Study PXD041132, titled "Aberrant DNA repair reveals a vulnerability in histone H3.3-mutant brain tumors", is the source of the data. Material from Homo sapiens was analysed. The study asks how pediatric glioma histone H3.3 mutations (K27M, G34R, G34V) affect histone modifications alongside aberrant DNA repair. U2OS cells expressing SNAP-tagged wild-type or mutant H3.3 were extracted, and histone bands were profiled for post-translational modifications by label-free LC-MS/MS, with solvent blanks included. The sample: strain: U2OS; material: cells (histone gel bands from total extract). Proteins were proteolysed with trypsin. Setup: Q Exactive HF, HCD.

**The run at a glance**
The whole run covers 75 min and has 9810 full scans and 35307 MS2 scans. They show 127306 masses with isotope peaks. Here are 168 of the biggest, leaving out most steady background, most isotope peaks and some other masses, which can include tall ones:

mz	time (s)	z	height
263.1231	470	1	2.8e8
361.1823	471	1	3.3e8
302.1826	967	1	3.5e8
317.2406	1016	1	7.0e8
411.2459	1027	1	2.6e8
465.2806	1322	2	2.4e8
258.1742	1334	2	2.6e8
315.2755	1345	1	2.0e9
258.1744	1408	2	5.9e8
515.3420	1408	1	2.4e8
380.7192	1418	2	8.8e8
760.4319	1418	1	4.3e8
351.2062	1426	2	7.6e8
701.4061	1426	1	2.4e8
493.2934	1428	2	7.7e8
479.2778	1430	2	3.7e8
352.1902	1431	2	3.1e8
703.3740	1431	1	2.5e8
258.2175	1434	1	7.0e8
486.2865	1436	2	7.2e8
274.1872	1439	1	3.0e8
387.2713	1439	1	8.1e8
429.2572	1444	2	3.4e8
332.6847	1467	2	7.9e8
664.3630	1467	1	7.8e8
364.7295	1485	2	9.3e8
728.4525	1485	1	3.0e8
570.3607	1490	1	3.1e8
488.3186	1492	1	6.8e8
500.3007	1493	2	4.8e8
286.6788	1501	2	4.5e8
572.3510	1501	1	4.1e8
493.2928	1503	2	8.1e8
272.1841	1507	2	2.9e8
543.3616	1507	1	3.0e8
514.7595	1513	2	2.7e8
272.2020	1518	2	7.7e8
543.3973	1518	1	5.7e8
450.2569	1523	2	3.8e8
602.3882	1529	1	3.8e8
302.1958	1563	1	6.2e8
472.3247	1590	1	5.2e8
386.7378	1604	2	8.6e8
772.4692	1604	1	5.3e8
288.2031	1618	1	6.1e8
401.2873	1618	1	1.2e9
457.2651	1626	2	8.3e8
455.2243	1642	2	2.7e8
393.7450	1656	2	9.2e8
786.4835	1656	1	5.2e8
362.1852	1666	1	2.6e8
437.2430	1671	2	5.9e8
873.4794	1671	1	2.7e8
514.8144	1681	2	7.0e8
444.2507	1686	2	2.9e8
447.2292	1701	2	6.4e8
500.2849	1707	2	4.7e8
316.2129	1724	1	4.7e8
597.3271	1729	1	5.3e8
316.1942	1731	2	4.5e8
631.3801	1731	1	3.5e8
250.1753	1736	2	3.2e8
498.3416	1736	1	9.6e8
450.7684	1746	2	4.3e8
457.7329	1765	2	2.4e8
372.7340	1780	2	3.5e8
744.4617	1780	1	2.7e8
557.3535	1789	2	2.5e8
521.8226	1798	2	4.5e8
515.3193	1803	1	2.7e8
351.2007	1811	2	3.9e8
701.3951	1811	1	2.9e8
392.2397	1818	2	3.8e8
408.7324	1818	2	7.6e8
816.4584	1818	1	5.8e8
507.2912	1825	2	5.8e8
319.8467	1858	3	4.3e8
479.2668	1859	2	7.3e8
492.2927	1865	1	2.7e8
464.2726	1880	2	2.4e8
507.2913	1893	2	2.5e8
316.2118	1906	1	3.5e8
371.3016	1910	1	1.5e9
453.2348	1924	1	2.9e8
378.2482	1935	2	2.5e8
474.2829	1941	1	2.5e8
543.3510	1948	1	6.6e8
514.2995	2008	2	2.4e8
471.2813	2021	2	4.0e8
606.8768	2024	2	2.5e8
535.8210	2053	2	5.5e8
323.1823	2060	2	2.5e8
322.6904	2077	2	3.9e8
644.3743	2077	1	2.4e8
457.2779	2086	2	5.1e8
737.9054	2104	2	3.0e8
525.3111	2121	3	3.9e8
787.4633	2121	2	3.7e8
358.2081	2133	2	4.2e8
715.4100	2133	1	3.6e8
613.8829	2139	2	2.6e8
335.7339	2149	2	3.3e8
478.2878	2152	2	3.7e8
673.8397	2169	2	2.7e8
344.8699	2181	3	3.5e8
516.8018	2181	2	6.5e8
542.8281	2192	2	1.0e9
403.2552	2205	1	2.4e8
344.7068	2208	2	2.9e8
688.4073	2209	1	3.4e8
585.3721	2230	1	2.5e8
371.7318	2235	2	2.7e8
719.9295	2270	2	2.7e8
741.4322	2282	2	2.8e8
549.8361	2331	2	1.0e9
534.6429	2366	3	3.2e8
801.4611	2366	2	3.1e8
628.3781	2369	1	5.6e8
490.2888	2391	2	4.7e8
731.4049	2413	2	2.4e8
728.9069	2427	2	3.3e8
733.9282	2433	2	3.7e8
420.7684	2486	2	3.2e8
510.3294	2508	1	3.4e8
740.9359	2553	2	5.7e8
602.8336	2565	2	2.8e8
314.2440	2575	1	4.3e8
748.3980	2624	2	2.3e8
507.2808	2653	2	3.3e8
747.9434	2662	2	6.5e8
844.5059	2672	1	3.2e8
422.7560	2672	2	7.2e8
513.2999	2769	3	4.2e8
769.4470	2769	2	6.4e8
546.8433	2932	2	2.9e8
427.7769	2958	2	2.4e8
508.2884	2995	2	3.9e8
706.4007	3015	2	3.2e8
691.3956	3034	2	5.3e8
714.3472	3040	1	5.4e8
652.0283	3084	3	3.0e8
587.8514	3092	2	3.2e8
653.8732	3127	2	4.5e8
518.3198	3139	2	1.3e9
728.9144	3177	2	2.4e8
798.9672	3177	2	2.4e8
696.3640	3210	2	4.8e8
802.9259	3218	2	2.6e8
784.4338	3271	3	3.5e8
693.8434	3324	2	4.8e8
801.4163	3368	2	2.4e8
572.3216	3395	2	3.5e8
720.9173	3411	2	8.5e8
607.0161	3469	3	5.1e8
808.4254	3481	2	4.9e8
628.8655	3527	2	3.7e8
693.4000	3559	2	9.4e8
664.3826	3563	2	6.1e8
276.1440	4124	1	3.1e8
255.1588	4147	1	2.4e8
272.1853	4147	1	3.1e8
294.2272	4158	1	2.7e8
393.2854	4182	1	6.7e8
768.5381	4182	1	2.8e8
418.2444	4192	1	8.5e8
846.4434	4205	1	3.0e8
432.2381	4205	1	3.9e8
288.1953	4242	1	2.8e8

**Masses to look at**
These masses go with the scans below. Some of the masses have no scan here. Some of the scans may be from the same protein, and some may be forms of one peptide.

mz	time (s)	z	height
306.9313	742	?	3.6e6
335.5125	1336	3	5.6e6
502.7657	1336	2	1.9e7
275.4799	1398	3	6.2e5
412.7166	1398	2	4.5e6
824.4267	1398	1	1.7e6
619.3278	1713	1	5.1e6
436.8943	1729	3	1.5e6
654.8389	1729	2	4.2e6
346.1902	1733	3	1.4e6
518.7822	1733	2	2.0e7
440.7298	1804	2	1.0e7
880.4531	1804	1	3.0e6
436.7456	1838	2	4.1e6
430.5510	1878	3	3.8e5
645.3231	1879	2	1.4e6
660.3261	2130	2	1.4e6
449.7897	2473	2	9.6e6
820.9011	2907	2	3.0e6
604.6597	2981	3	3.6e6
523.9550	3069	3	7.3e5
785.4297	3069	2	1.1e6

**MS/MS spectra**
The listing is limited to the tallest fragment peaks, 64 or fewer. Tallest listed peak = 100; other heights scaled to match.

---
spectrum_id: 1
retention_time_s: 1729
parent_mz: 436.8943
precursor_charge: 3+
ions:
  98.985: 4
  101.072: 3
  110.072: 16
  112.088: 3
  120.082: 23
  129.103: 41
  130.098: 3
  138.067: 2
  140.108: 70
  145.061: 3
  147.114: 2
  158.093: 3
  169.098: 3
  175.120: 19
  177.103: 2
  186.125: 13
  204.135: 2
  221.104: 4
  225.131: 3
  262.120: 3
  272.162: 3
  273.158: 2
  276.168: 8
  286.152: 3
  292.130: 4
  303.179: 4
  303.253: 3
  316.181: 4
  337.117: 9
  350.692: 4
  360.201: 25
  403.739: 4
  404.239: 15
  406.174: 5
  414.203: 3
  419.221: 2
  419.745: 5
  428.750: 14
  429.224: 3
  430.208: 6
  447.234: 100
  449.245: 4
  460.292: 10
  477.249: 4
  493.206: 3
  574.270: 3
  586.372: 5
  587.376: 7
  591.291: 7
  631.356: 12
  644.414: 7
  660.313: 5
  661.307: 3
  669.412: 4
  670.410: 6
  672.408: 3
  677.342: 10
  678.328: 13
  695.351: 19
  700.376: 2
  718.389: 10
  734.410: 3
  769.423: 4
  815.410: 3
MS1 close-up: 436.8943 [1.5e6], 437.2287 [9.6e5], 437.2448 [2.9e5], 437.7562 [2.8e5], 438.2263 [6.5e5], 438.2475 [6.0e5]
Annotated peaks: 101.072 [imm Q], 112.088 [imm R-NH3], 120.082 [imm F], 145.061 [int(SG)], 158.093 [y1-NH3], 169.098 [b2-NH3], 175.120 [y1], 186.125 [b2], 262.120 [int(FN)], 272.162 [int(SK(prop))], 273.158 [b3], 286.152 [y2-NH3], 292.130 [int(SGF)], 303.179 [y2], 316.181 [y5^2], 350.692 [y6-H2O^2], 360.201 [y3], 406.174 [int(SGFN)], 429.224 [y4-H2O], 430.208 [y4-NH3], 447.234 [y4], 477.249 [b5], 574.270 [b6-NH3], 591.291 [b6], 631.356 [y5], 660.313 [b7-H2O], 678.328 [b7], 700.376 [y6-H2O], 718.389 [y6], 815.410 [y7-NH3]
ID: GKSGFNSK(prop)SGQR (high)
From: Heterogeneous nuclear ribonucleoproteins C1/C2 (HNRNPC, P07910)

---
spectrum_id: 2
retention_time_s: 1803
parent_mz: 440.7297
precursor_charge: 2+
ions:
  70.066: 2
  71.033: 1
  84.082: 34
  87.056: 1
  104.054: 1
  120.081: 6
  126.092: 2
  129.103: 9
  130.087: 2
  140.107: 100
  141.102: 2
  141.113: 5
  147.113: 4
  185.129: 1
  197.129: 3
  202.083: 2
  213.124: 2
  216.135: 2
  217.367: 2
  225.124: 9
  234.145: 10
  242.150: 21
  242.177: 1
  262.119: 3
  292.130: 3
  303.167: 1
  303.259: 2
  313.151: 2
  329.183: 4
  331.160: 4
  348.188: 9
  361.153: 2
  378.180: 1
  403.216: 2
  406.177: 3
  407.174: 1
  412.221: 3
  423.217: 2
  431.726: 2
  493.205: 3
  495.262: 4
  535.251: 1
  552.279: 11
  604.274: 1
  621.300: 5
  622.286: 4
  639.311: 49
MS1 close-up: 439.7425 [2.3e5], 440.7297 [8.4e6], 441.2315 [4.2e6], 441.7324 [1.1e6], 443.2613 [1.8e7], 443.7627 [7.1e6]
Annotated peaks: 84.082 [imm K-NH3], 87.056 [imm N], 120.081 [imm F], 129.103 [y1-H2O], 130.087 [y1-NH3], 147.113 [y1], 202.083 [int(NS)], 216.135 [y2-H2O], 225.124 [b2-NH3], 234.145 [y2], 242.150 [b2], 262.119 [int(FN)], 292.130 [int(SGF)], 329.183 [b3], 331.160 [y3-NH3], 348.188 [y3], 403.216 [y7-H2O^2], 406.177 [int(SGFN)], 412.221 [y7^2], 431.726 [precursor-H2O^2], 495.262 [y4], 535.251 [y5-NH3], 552.279 [y5], 621.300 [y6-H2O], 622.286 [y6-NH3], 639.311 [y6]
ID: GK(prop)SGFNSK (high)
From: Heterogeneous nuclear ribonucleoproteins C1/C2 (HNRNPC, P07910) (or a close relative)

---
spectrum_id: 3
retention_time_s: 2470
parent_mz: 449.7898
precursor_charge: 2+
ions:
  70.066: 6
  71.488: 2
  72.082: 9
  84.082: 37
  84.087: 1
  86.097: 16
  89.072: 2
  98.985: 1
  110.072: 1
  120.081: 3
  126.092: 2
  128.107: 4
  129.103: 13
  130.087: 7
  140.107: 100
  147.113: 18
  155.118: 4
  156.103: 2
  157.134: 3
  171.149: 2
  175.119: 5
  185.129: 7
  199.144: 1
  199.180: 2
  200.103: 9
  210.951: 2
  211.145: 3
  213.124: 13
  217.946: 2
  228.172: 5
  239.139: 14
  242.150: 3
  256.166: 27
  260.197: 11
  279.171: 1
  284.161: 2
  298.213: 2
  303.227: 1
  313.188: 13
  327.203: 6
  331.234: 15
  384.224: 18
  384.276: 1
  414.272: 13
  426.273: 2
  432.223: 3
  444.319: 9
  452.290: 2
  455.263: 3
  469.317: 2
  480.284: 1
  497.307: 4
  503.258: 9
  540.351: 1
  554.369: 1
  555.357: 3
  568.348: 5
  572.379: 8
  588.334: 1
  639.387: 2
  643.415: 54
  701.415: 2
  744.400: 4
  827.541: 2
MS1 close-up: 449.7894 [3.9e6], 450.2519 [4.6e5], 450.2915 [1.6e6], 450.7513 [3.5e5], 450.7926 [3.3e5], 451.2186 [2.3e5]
Annotated peaks: 84.082 [imm K-NH3], 86.097 [imm L/I], 129.103 [y1-H2O], 130.087 [y1-NH3], 147.113 [y1], 157.134 [int(IA-CO)], 185.129 [int(IA)], 200.103 [int(AQ)], 228.172 [a2], 239.139 [b2-NH3], 242.150 [int(QI)], 256.166 [b2], 260.197 [y2], 298.213 [int(IAL)], 313.188 [int(AQI)], 327.203 [b3], 331.234 [y3], 384.224 [int(K(prop)AQ)], 414.272 [y7^2], 426.273 [int(QIAL)], 444.319 [y4], 455.263 [b4], 497.307 [int(K(prop)AQI)], 540.351 [a5], 555.357 [y5-NH3], 568.348 [b5], 572.379 [y5], 639.387 [b6], 643.415 [y6], 827.541 [y7]
ID: AK(prop)AQIALK (high)
From: Malate dehydrogenase, cytoplasmic (MDH1, P40925)

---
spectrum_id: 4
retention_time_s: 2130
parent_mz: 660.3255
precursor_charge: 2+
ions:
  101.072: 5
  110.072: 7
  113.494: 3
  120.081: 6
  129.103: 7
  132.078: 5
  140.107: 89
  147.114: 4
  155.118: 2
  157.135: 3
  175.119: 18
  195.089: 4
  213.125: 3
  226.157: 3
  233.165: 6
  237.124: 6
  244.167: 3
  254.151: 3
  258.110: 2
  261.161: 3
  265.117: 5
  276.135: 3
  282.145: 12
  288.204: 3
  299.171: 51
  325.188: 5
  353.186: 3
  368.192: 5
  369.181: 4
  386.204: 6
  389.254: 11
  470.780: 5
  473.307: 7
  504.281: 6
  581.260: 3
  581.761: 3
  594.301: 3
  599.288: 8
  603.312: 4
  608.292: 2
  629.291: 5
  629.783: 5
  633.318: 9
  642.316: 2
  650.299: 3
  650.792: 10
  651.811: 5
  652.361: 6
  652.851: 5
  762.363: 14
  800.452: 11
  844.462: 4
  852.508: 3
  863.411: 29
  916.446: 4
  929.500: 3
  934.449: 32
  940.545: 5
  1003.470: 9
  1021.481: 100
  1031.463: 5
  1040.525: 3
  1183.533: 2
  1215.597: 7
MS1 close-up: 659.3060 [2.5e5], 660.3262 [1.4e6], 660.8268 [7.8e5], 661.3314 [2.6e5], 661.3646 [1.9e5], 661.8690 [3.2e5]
Annotated peaks: 175.119 [y1], 282.145 [b2-NH3], 288.204 [y2], 299.171 [b2], 368.192 [b3-H2O], 369.181 [b3-NH3], 386.204 [b3], 389.254 [y3], 504.281 [y4], 594.301 [y10-H2O^2], 633.318 [y5], 651.811 [precursor-NH3^2], 762.363 [y6], 863.411 [y7], 916.446 [y8-H2O], 934.449 [y8], 1003.470 [y9-H2O], 1021.481 [y9]
ID: NK(prop)SATEEDTIR (high)
From: LYR motif-containing protein 2 (LYRM2, Q9NU23)

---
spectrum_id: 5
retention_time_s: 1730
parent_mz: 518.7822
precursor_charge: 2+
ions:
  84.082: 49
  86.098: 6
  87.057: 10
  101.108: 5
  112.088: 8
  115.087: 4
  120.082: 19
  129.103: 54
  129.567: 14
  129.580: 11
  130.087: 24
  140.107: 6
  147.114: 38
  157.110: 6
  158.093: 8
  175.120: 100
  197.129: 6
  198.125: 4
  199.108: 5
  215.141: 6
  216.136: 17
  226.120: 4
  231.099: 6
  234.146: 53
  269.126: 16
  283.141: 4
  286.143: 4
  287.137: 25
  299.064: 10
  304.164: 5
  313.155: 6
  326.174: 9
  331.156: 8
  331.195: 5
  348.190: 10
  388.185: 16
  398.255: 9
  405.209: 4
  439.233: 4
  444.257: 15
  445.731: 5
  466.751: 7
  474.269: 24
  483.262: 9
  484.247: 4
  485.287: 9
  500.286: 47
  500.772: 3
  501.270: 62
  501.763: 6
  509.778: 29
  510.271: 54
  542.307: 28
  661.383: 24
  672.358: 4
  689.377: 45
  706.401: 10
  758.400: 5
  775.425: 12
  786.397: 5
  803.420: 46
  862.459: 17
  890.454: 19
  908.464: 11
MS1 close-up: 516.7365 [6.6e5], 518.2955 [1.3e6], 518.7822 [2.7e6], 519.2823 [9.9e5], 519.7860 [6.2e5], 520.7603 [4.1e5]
Compared with scan 2, this peptide measures about 156.11 Da heavier. The peaks in common include that scan's y1, y2 and y3. Moved by the same mass: that scan's b2 to 398.255 (b3 here), b3 to 485.287 (b4 here).
Annotated peaks: 84.082 [imm K-NH3], 87.057 [imm N], 101.108 [imm K], 112.088 [imm R-NH3], 120.082 [imm F], 129.103 [y1-H2O], 130.087 [y1-NH3], 147.114 [y1], 216.136 [y2-H2O], 234.146 [y2], 348.190 [y3], 398.255 [b3], 445.731 [b8^2], 485.287 [b4], 509.778 [precursor-H2O^2], 510.271 [precursor-NH3^2], 542.307 [b5], 661.383 [a6], 689.377 [b6], 775.425 [a7], 786.397 [b7-NH3], 803.420 [b7], 862.459 [a8], 890.454 [b8]
ID: RGK(prop)SGFNSK (high)
From: Heterogeneous nuclear ribonucleoproteins C1/C2 (HNRNPC, P07910) (or a close relative)

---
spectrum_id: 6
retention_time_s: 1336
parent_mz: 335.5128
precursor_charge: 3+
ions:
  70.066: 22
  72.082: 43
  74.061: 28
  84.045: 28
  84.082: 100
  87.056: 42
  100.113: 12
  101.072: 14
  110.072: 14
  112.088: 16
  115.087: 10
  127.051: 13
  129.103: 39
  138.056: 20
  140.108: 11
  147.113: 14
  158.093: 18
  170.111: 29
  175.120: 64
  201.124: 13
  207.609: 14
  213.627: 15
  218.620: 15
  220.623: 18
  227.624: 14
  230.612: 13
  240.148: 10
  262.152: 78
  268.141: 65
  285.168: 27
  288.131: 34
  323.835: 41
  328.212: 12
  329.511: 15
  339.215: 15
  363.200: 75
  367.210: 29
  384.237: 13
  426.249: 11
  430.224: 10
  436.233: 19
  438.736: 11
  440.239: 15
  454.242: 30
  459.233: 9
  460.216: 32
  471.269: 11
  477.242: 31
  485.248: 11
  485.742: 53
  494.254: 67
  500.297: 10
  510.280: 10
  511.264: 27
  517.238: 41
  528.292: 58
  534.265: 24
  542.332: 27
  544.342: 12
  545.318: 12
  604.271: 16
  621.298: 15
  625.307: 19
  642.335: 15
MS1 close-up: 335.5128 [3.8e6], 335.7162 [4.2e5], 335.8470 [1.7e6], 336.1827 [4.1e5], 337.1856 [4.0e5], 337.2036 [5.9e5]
Annotated peaks: 72.082 [imm V], 74.061 [imm T], 84.045 [imm Q-NH3], 87.056 [imm N], 101.072 [a1], 112.088 [imm R-NH3], 158.093 [y1-NH3], 175.120 [y1], 227.624 [b4-NH3^2], 230.612 [y4-NH3^2], 262.152 [y2], 268.141 [b2-NH3], 285.168 [b2], 329.511 [precursor-H2O^3], 363.200 [y3], 367.210 [b3-NH3], 384.237 [b3], 430.224 [y8-NH3^2], 438.736 [y8^2], 454.242 [b4-NH3], 459.233 [y4-H2O], 460.216 [y4-NH3], 471.269 [b4], 477.242 [y4], 500.297 [a5], 510.280 [b5-H2O], 511.264 [b5-NH3], 517.238 [y5-NH3], 528.292 [b5], 534.265 [y5], 604.271 [y6-NH3], 621.298 [y6], 625.307 [b6-NH3], 642.335 [b6]
ID: QRVSGNTSR (very high)
From: Heterogeneous nuclear ribonucleoproteins C1/C2 (HNRNPC, P07910)

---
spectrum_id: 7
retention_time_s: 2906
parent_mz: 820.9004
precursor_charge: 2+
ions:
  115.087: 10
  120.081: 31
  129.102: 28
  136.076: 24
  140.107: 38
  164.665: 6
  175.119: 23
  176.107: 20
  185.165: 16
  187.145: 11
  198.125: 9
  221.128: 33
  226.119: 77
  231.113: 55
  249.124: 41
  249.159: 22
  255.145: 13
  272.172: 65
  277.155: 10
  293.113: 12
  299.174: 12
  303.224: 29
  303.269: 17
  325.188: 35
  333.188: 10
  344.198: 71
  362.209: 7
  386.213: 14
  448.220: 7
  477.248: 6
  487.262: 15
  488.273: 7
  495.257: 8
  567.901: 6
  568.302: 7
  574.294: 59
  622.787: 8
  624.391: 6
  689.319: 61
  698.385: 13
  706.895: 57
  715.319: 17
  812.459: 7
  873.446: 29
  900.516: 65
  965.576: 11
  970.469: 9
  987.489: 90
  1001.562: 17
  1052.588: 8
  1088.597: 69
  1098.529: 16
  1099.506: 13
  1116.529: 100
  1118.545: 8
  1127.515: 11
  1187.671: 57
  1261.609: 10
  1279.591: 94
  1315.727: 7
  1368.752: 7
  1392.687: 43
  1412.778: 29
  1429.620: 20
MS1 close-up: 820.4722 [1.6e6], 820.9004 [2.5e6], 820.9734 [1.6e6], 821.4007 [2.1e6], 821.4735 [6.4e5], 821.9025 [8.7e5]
Annotated peaks: 120.081 [imm F], 136.076 [imm Y], 175.119 [y1], 221.128 [a2], 231.113 [b2-H2O], 249.124 [b2], 249.159 [int(LY-CO)], 255.145 [y2-NH3], 272.172 [y2], 277.155 [int(LY)], 293.113 [int(YE)], 299.174 [int(NK(prop))], 344.198 [b3-H2O], 362.209 [b3], 386.213 [y3], 487.262 [y4], 574.294 [y5], 689.319 [y6], 873.446 [y7], 970.469 [y8-NH3], 987.489 [y8], 1098.529 [y9-H2O], 1099.506 [y9-NH3], 1116.529 [y9], 1279.591 [y10], 1392.687 [y11]
ID: FTLYENK(prop)DSTNPR (high)
From: DNA-directed RNA polymerase I subunit RPA49 (POLR1E, Q9GZS1)

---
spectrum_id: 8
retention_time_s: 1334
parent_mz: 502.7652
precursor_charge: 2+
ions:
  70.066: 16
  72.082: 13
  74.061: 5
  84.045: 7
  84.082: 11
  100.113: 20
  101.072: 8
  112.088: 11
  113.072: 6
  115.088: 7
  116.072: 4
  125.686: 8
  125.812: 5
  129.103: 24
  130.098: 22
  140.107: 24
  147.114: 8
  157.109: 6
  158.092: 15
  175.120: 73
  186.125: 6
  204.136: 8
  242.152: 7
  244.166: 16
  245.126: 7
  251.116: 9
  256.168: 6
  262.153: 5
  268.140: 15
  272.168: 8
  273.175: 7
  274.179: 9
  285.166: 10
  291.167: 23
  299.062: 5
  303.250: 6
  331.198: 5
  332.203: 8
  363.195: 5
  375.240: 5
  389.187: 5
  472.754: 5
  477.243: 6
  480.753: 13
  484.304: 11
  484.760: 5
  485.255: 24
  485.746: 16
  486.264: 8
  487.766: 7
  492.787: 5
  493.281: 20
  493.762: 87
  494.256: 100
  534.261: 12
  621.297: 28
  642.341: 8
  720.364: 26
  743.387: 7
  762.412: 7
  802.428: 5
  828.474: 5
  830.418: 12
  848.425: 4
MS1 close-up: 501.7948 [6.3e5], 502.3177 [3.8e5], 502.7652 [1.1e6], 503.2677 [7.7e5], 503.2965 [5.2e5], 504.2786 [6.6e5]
The same neutral mass as scan 6, at another charge and at about the same time. Shared peaks include that scan's b2, b6, y1, y2, y3, y4, y5 and y6.
Annotated peaks: 72.082 [imm V], 74.061 [imm T], 84.045 [imm Q-NH3], 101.072 [a1], 112.088 [imm R-NH3], 157.109 [y1-H2O], 158.092 [y1-NH3], 175.120 [y1], 245.126 [y2-NH3], 262.153 [y2], 268.140 [b2-NH3], 285.166 [b2], 363.195 [y3], 477.243 [y4], 493.762 [precursor-H2O^2], 494.256 [precursor-NH3^2], 534.261 [y5], 621.297 [y6], 642.341 [b6], 720.364 [y7], 743.387 [b7], 830.418 [b8]
ID: QRVSGNTSR (very high)
From: Heterogeneous nuclear ribonucleoproteins C1/C2 (HNRNPC, P07910)

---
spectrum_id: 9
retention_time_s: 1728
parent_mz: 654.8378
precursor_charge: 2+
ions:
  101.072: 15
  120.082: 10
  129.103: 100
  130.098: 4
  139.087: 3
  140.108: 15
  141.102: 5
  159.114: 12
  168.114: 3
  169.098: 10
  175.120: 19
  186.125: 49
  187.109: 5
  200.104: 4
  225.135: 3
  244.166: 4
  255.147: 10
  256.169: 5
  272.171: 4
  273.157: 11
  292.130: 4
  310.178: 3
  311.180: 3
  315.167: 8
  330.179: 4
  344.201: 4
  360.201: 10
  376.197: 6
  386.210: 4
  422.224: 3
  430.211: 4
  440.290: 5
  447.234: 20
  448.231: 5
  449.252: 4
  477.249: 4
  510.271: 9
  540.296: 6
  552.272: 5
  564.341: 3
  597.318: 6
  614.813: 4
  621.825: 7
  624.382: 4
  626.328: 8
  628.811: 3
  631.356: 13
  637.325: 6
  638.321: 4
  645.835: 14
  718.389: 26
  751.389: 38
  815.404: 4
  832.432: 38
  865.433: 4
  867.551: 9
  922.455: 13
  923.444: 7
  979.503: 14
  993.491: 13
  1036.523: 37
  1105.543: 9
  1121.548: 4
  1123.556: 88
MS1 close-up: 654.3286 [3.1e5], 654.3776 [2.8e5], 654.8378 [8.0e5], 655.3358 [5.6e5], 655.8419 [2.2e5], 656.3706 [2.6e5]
The same neutral mass as scan 1, at another charge and at about the same time. The peaks in common include scan 1's b2, b3, b5, y1, y3, y4, y5 and y6.
Annotated peaks: 101.072 [imm Q], 120.082 [imm F], 168.114 [b2-H2O], 169.098 [b2-NH3], 175.120 [y1], 186.125 [b2], 255.147 [b3-H2O], 273.157 [b3], 292.130 [int(SGF)], 330.179 [b4], 360.201 [y3], 430.211 [y4-NH3], 447.234 [y4], 449.252 [a5], 477.249 [b5], 626.328 [y11^2], 631.356 [y5], 645.835 [precursor-H2O^2], 718.389 [y6], 815.404 [y7-NH3], 832.432 [y7], 979.503 [y8], 1036.523 [y9], 1105.543 [y10-H2O], 1123.556 [y10]
ID: GKSGFNSK(prop)SGQR (high)
From: Heterogeneous nuclear ribonucleoproteins C1/C2 (HNRNPC, P07910)

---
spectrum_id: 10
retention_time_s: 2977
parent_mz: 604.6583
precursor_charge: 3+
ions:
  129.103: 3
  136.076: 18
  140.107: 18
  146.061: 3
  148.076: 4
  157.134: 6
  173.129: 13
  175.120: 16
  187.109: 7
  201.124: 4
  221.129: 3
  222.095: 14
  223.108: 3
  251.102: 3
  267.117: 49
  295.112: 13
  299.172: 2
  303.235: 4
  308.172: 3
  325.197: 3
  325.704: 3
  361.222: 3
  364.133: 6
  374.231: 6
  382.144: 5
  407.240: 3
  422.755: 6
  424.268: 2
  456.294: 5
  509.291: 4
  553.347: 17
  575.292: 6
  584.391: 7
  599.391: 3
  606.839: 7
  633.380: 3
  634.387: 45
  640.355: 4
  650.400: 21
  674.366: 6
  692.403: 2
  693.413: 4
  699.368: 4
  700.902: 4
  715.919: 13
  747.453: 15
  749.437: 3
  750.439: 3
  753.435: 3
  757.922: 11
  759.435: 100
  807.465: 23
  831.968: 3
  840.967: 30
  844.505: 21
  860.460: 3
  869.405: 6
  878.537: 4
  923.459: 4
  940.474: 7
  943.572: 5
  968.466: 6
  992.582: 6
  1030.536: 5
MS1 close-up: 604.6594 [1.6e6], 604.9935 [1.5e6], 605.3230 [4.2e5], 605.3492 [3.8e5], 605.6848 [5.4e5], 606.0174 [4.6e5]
Annotated peaks: 136.076 [imm Y], 175.120 [y1], 223.108 [int(YS-CO)], 251.102 [int(YS)], 267.117 [a2], 295.112 [b2], 325.197 [int(PAR)], 325.704 [y6^2], 364.133 [b3-H2O], 374.231 [y7^2], 382.144 [b3], 422.755 [y8^2], 424.268 [int(PARV)], 456.294 [y4], 553.347 [y5], 633.380 [y6-NH3], 634.387 [y12^2], 650.400 [y6], 715.919 [y13^2], 747.453 [y7], 759.435 [y14^2], 831.968 [y15-H2O^2], 840.967 [y15^2], 844.505 [y8], 869.405 [b7], 940.474 [a8], 943.572 [y9], 968.466 [b8]
ID: MYSYPARVPPPPPIAR (very high)
From: Heterogeneous nuclear ribonucleoproteins C1/C2 (HNRNPC, P07910)

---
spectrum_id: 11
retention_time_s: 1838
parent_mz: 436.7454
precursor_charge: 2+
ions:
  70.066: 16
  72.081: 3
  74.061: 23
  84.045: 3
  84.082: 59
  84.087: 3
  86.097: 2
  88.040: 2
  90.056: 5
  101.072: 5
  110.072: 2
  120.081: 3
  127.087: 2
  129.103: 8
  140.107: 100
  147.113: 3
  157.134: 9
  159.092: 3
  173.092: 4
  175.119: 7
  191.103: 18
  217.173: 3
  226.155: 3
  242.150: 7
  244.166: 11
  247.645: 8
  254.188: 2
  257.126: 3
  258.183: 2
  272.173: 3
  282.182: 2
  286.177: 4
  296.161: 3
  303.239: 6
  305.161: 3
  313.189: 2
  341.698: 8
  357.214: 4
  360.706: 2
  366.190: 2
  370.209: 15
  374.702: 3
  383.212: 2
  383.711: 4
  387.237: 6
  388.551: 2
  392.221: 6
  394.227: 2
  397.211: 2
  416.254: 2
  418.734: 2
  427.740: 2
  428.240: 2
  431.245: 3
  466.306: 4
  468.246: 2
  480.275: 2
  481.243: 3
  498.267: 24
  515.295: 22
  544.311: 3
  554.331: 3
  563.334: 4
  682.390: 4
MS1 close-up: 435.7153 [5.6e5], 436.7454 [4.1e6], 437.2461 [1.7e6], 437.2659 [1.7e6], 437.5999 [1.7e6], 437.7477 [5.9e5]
Annotated peaks: 74.061 [imm T], 84.045 [imm Q-NH3], 90.056 [y1], 101.072 [imm Q], 157.134 [a1], 173.092 [y2-H2O], 191.103 [y2], 242.150 [b2], 341.698 [b5^2], 357.214 [y3-H2O], 370.209 [b3], 383.711 [b6-NH3^2], 392.221 [b6^2], 427.740 [precursor-H2O^2], 481.243 [b4-NH3], 498.267 [b4], 682.390 [b5]
ID: K(prop)GQQK(prop)TA (low); alternatively (prop)-KGQQK(prop)TA (very low)
Localization is not certain.
From: Histone H2A.V (H2AZ2, Q71UI9) (or a close relative), if the peptide is right

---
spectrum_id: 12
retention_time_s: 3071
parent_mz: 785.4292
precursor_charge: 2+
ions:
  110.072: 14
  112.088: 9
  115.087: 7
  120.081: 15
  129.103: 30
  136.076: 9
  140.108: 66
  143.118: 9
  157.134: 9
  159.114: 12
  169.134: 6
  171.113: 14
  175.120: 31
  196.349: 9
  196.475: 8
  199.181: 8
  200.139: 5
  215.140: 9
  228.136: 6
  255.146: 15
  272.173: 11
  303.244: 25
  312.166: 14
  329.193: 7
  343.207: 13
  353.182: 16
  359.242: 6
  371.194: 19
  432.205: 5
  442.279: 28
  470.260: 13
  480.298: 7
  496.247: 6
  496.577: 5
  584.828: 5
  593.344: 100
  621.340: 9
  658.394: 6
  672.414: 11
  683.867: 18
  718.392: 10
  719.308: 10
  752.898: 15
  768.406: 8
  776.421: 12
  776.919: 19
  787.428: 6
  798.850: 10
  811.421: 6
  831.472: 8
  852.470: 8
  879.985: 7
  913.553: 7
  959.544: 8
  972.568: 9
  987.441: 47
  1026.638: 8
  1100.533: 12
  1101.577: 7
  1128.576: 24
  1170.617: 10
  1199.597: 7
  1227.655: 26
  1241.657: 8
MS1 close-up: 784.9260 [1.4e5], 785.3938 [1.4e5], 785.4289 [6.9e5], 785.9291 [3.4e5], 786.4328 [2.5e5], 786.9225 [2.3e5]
Annotated peaks: 112.088 [imm R-NH3], 120.081 [imm F], 159.114 [a2], 175.120 [y1], 255.146 [y2-NH3], 272.173 [y2], 312.166 [y3-NH3], 329.193 [y3], 343.207 [b3], 442.279 [y4], 621.340 [b12^2], 683.867 [y13-NH3^2], 718.392 [y6], 776.421 [precursor-H2O^2], 776.919 [precursor-NH3^2], 831.472 [y7], 852.470 [b9], 959.544 [y9], 1128.576 [b11], 1170.617 [y11], 1227.655 [y12], 1241.657 [b12]
ID: SVRGPNGAIFELGPR (very high)
From: Protoporphyrinogen oxidase (PPOX, P50336)

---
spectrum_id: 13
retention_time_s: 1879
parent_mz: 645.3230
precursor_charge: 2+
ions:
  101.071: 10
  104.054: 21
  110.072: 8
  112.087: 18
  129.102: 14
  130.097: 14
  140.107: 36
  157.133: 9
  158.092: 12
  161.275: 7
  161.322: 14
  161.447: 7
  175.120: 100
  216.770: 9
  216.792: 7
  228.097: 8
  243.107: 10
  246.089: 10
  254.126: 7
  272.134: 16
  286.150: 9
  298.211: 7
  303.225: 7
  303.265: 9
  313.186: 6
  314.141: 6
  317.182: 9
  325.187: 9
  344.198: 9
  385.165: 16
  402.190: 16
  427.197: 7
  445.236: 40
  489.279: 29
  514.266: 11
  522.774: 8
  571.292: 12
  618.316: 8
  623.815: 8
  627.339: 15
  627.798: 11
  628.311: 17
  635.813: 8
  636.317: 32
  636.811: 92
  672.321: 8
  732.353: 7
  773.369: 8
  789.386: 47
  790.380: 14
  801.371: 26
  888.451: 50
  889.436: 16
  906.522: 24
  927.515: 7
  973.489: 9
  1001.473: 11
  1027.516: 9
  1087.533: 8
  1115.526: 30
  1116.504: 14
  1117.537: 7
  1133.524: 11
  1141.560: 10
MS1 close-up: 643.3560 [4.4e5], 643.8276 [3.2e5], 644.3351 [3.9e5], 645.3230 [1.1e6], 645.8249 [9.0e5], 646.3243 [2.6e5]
Annotated peaks: 104.054 [imm M], 112.087 [imm R-NH3], 158.092 [y1-NH3], 175.120 [y1], 246.089 [b2], 272.134 [y2-NH3], 385.165 [b3-NH3], 402.190 [b3], 489.279 [y4], 514.266 [y9-NH3^2], 522.774 [y9^2], 571.292 [y10-NH3^2], 618.316 [y5], 636.317 [precursor-H2O^2], 636.811 [precursor-NH3^2], 672.321 [b6], 732.353 [y6], 773.369 [a7], 789.386 [y7], 801.371 [b7], 888.451 [y8], 973.489 [a9], 1001.473 [b9], 1027.516 [y9-NH3], 1087.533 [a10], 1115.526 [b10], 1141.560 [y10-NH3]
ID: MNRVGNESLNR (very high)
From: DNA-directed RNA polymerase I subunit RPA49 (POLR1E, Q9GZS1)

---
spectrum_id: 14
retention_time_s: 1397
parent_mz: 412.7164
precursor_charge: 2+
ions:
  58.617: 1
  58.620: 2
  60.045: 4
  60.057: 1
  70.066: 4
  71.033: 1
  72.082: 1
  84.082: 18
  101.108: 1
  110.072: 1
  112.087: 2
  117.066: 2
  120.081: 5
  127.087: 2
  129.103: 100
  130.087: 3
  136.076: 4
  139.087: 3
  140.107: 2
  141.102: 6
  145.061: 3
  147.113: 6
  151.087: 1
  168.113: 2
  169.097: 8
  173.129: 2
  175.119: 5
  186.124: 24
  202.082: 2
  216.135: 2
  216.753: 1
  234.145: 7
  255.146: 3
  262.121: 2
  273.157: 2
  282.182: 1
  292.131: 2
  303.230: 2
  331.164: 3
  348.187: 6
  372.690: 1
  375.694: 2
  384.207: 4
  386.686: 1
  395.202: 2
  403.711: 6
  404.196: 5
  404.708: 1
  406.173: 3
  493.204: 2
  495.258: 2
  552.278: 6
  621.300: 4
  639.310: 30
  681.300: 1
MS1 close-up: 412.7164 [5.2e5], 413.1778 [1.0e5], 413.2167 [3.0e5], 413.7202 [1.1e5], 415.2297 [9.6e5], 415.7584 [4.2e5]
Compared with scan 2, the neutral mass is about 56.03 Da lighter. Recurring here: that scan's y1, y2, y3, y4, y5 and y6. Shifted by that mass, divided by the ion's charge: that scan's b2 to 186.124, b3 to 273.157, y7^2 to 384.207.
Annotated peaks: 60.045 [imm S], 84.082 [imm K-NH3], 101.108 [imm K], 117.066 [int(SG-CO)], 120.081 [imm F], 129.103 [y1-H2O], 130.087 [y1-NH3], 145.061 [int(SG)], 147.113 [y1], 168.113 [b2-H2O], 169.097 [b2-NH3], 186.124 [b2], 202.082 [int(NS)], 216.135 [y2-H2O], 234.145 [y2], 255.146 [b3-H2O], 262.121 [int(FN)], 273.157 [b3], 292.131 [int(SGF)], 331.164 [y3-NH3], 348.187 [y3], 375.694 [y7-NH3^2], 384.207 [y7^2], 403.711 [precursor-H2O^2], 406.173 [int(SGFN)], 495.258 [y4], 552.278 [y5], 621.300 [y6-H2O], 639.310 [y6]
ID: GKSGFNSK (very high)
From: Heterogeneous nuclear ribonucleoproteins C1/C2 (HNRNPC, P07910) (or a close relative)

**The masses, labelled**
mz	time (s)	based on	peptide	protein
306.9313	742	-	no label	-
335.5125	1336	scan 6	QRVSGNTSR	HNRNPC
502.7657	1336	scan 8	QRVSGNTSR	HNRNPC
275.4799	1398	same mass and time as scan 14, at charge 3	GKSGFNSK	HNRNPC (or a close relative)
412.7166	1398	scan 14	GKSGFNSK	HNRNPC (or a close relative)
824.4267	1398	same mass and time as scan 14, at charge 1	GKSGFNSK	HNRNPC (or a close relative)
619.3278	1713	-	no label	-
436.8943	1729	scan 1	GKSGFNSK(prop)SGQR	HNRNPC
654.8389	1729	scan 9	GKSGFNSK(prop)SGQR	HNRNPC
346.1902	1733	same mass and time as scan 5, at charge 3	RGK(prop)SGFNSK	HNRNPC (or a close relative)
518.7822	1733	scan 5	RGK(prop)SGFNSK	HNRNPC (or a close relative)
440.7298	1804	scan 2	GK(prop)SGFNSK	HNRNPC (or a close relative)
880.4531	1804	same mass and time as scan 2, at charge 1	GK(prop)SGFNSK	HNRNPC (or a close relative)
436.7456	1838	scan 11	K(prop)GQQK(prop)TA (uncertain)	H2AZ2 (or a close relative), if the peptide is right
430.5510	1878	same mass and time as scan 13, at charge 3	MNRVGNESLNR	POLR1E
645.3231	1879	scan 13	MNRVGNESLNR	POLR1E
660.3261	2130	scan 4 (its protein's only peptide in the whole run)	NK(prop)SATEEDTIR	LYRM2 (rests on one peptide)
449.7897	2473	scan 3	AK(prop)AQIALK	MDH1
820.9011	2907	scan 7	FTLYENK(prop)DSTNPR	POLR1E
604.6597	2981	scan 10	MYSYPARVPPPPPIAR	HNRNPC
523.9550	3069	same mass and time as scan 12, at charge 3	SVRGPNGAIFELGPR	PPOX
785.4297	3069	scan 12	SVRGPNGAIFELGPR	PPOX

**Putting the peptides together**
- Scans 1, 2, 5, 6, 8, 9, 10 and 14: 5 peptides of Heterogeneous nuclear ribonucleoproteins C1/C2 (HNRNPC, P07910). These scans cover residues 136-151 and 159-180 of its 306 residues. 2 of the peptides could also come from a close relative.
- Scans 7 and 13: 2 peptides of DNA-directed RNA polymerase I subunit RPA49 (POLR1E, Q9GZS1). These scans cover residues 41-53 and 156-166 of its 419 residues.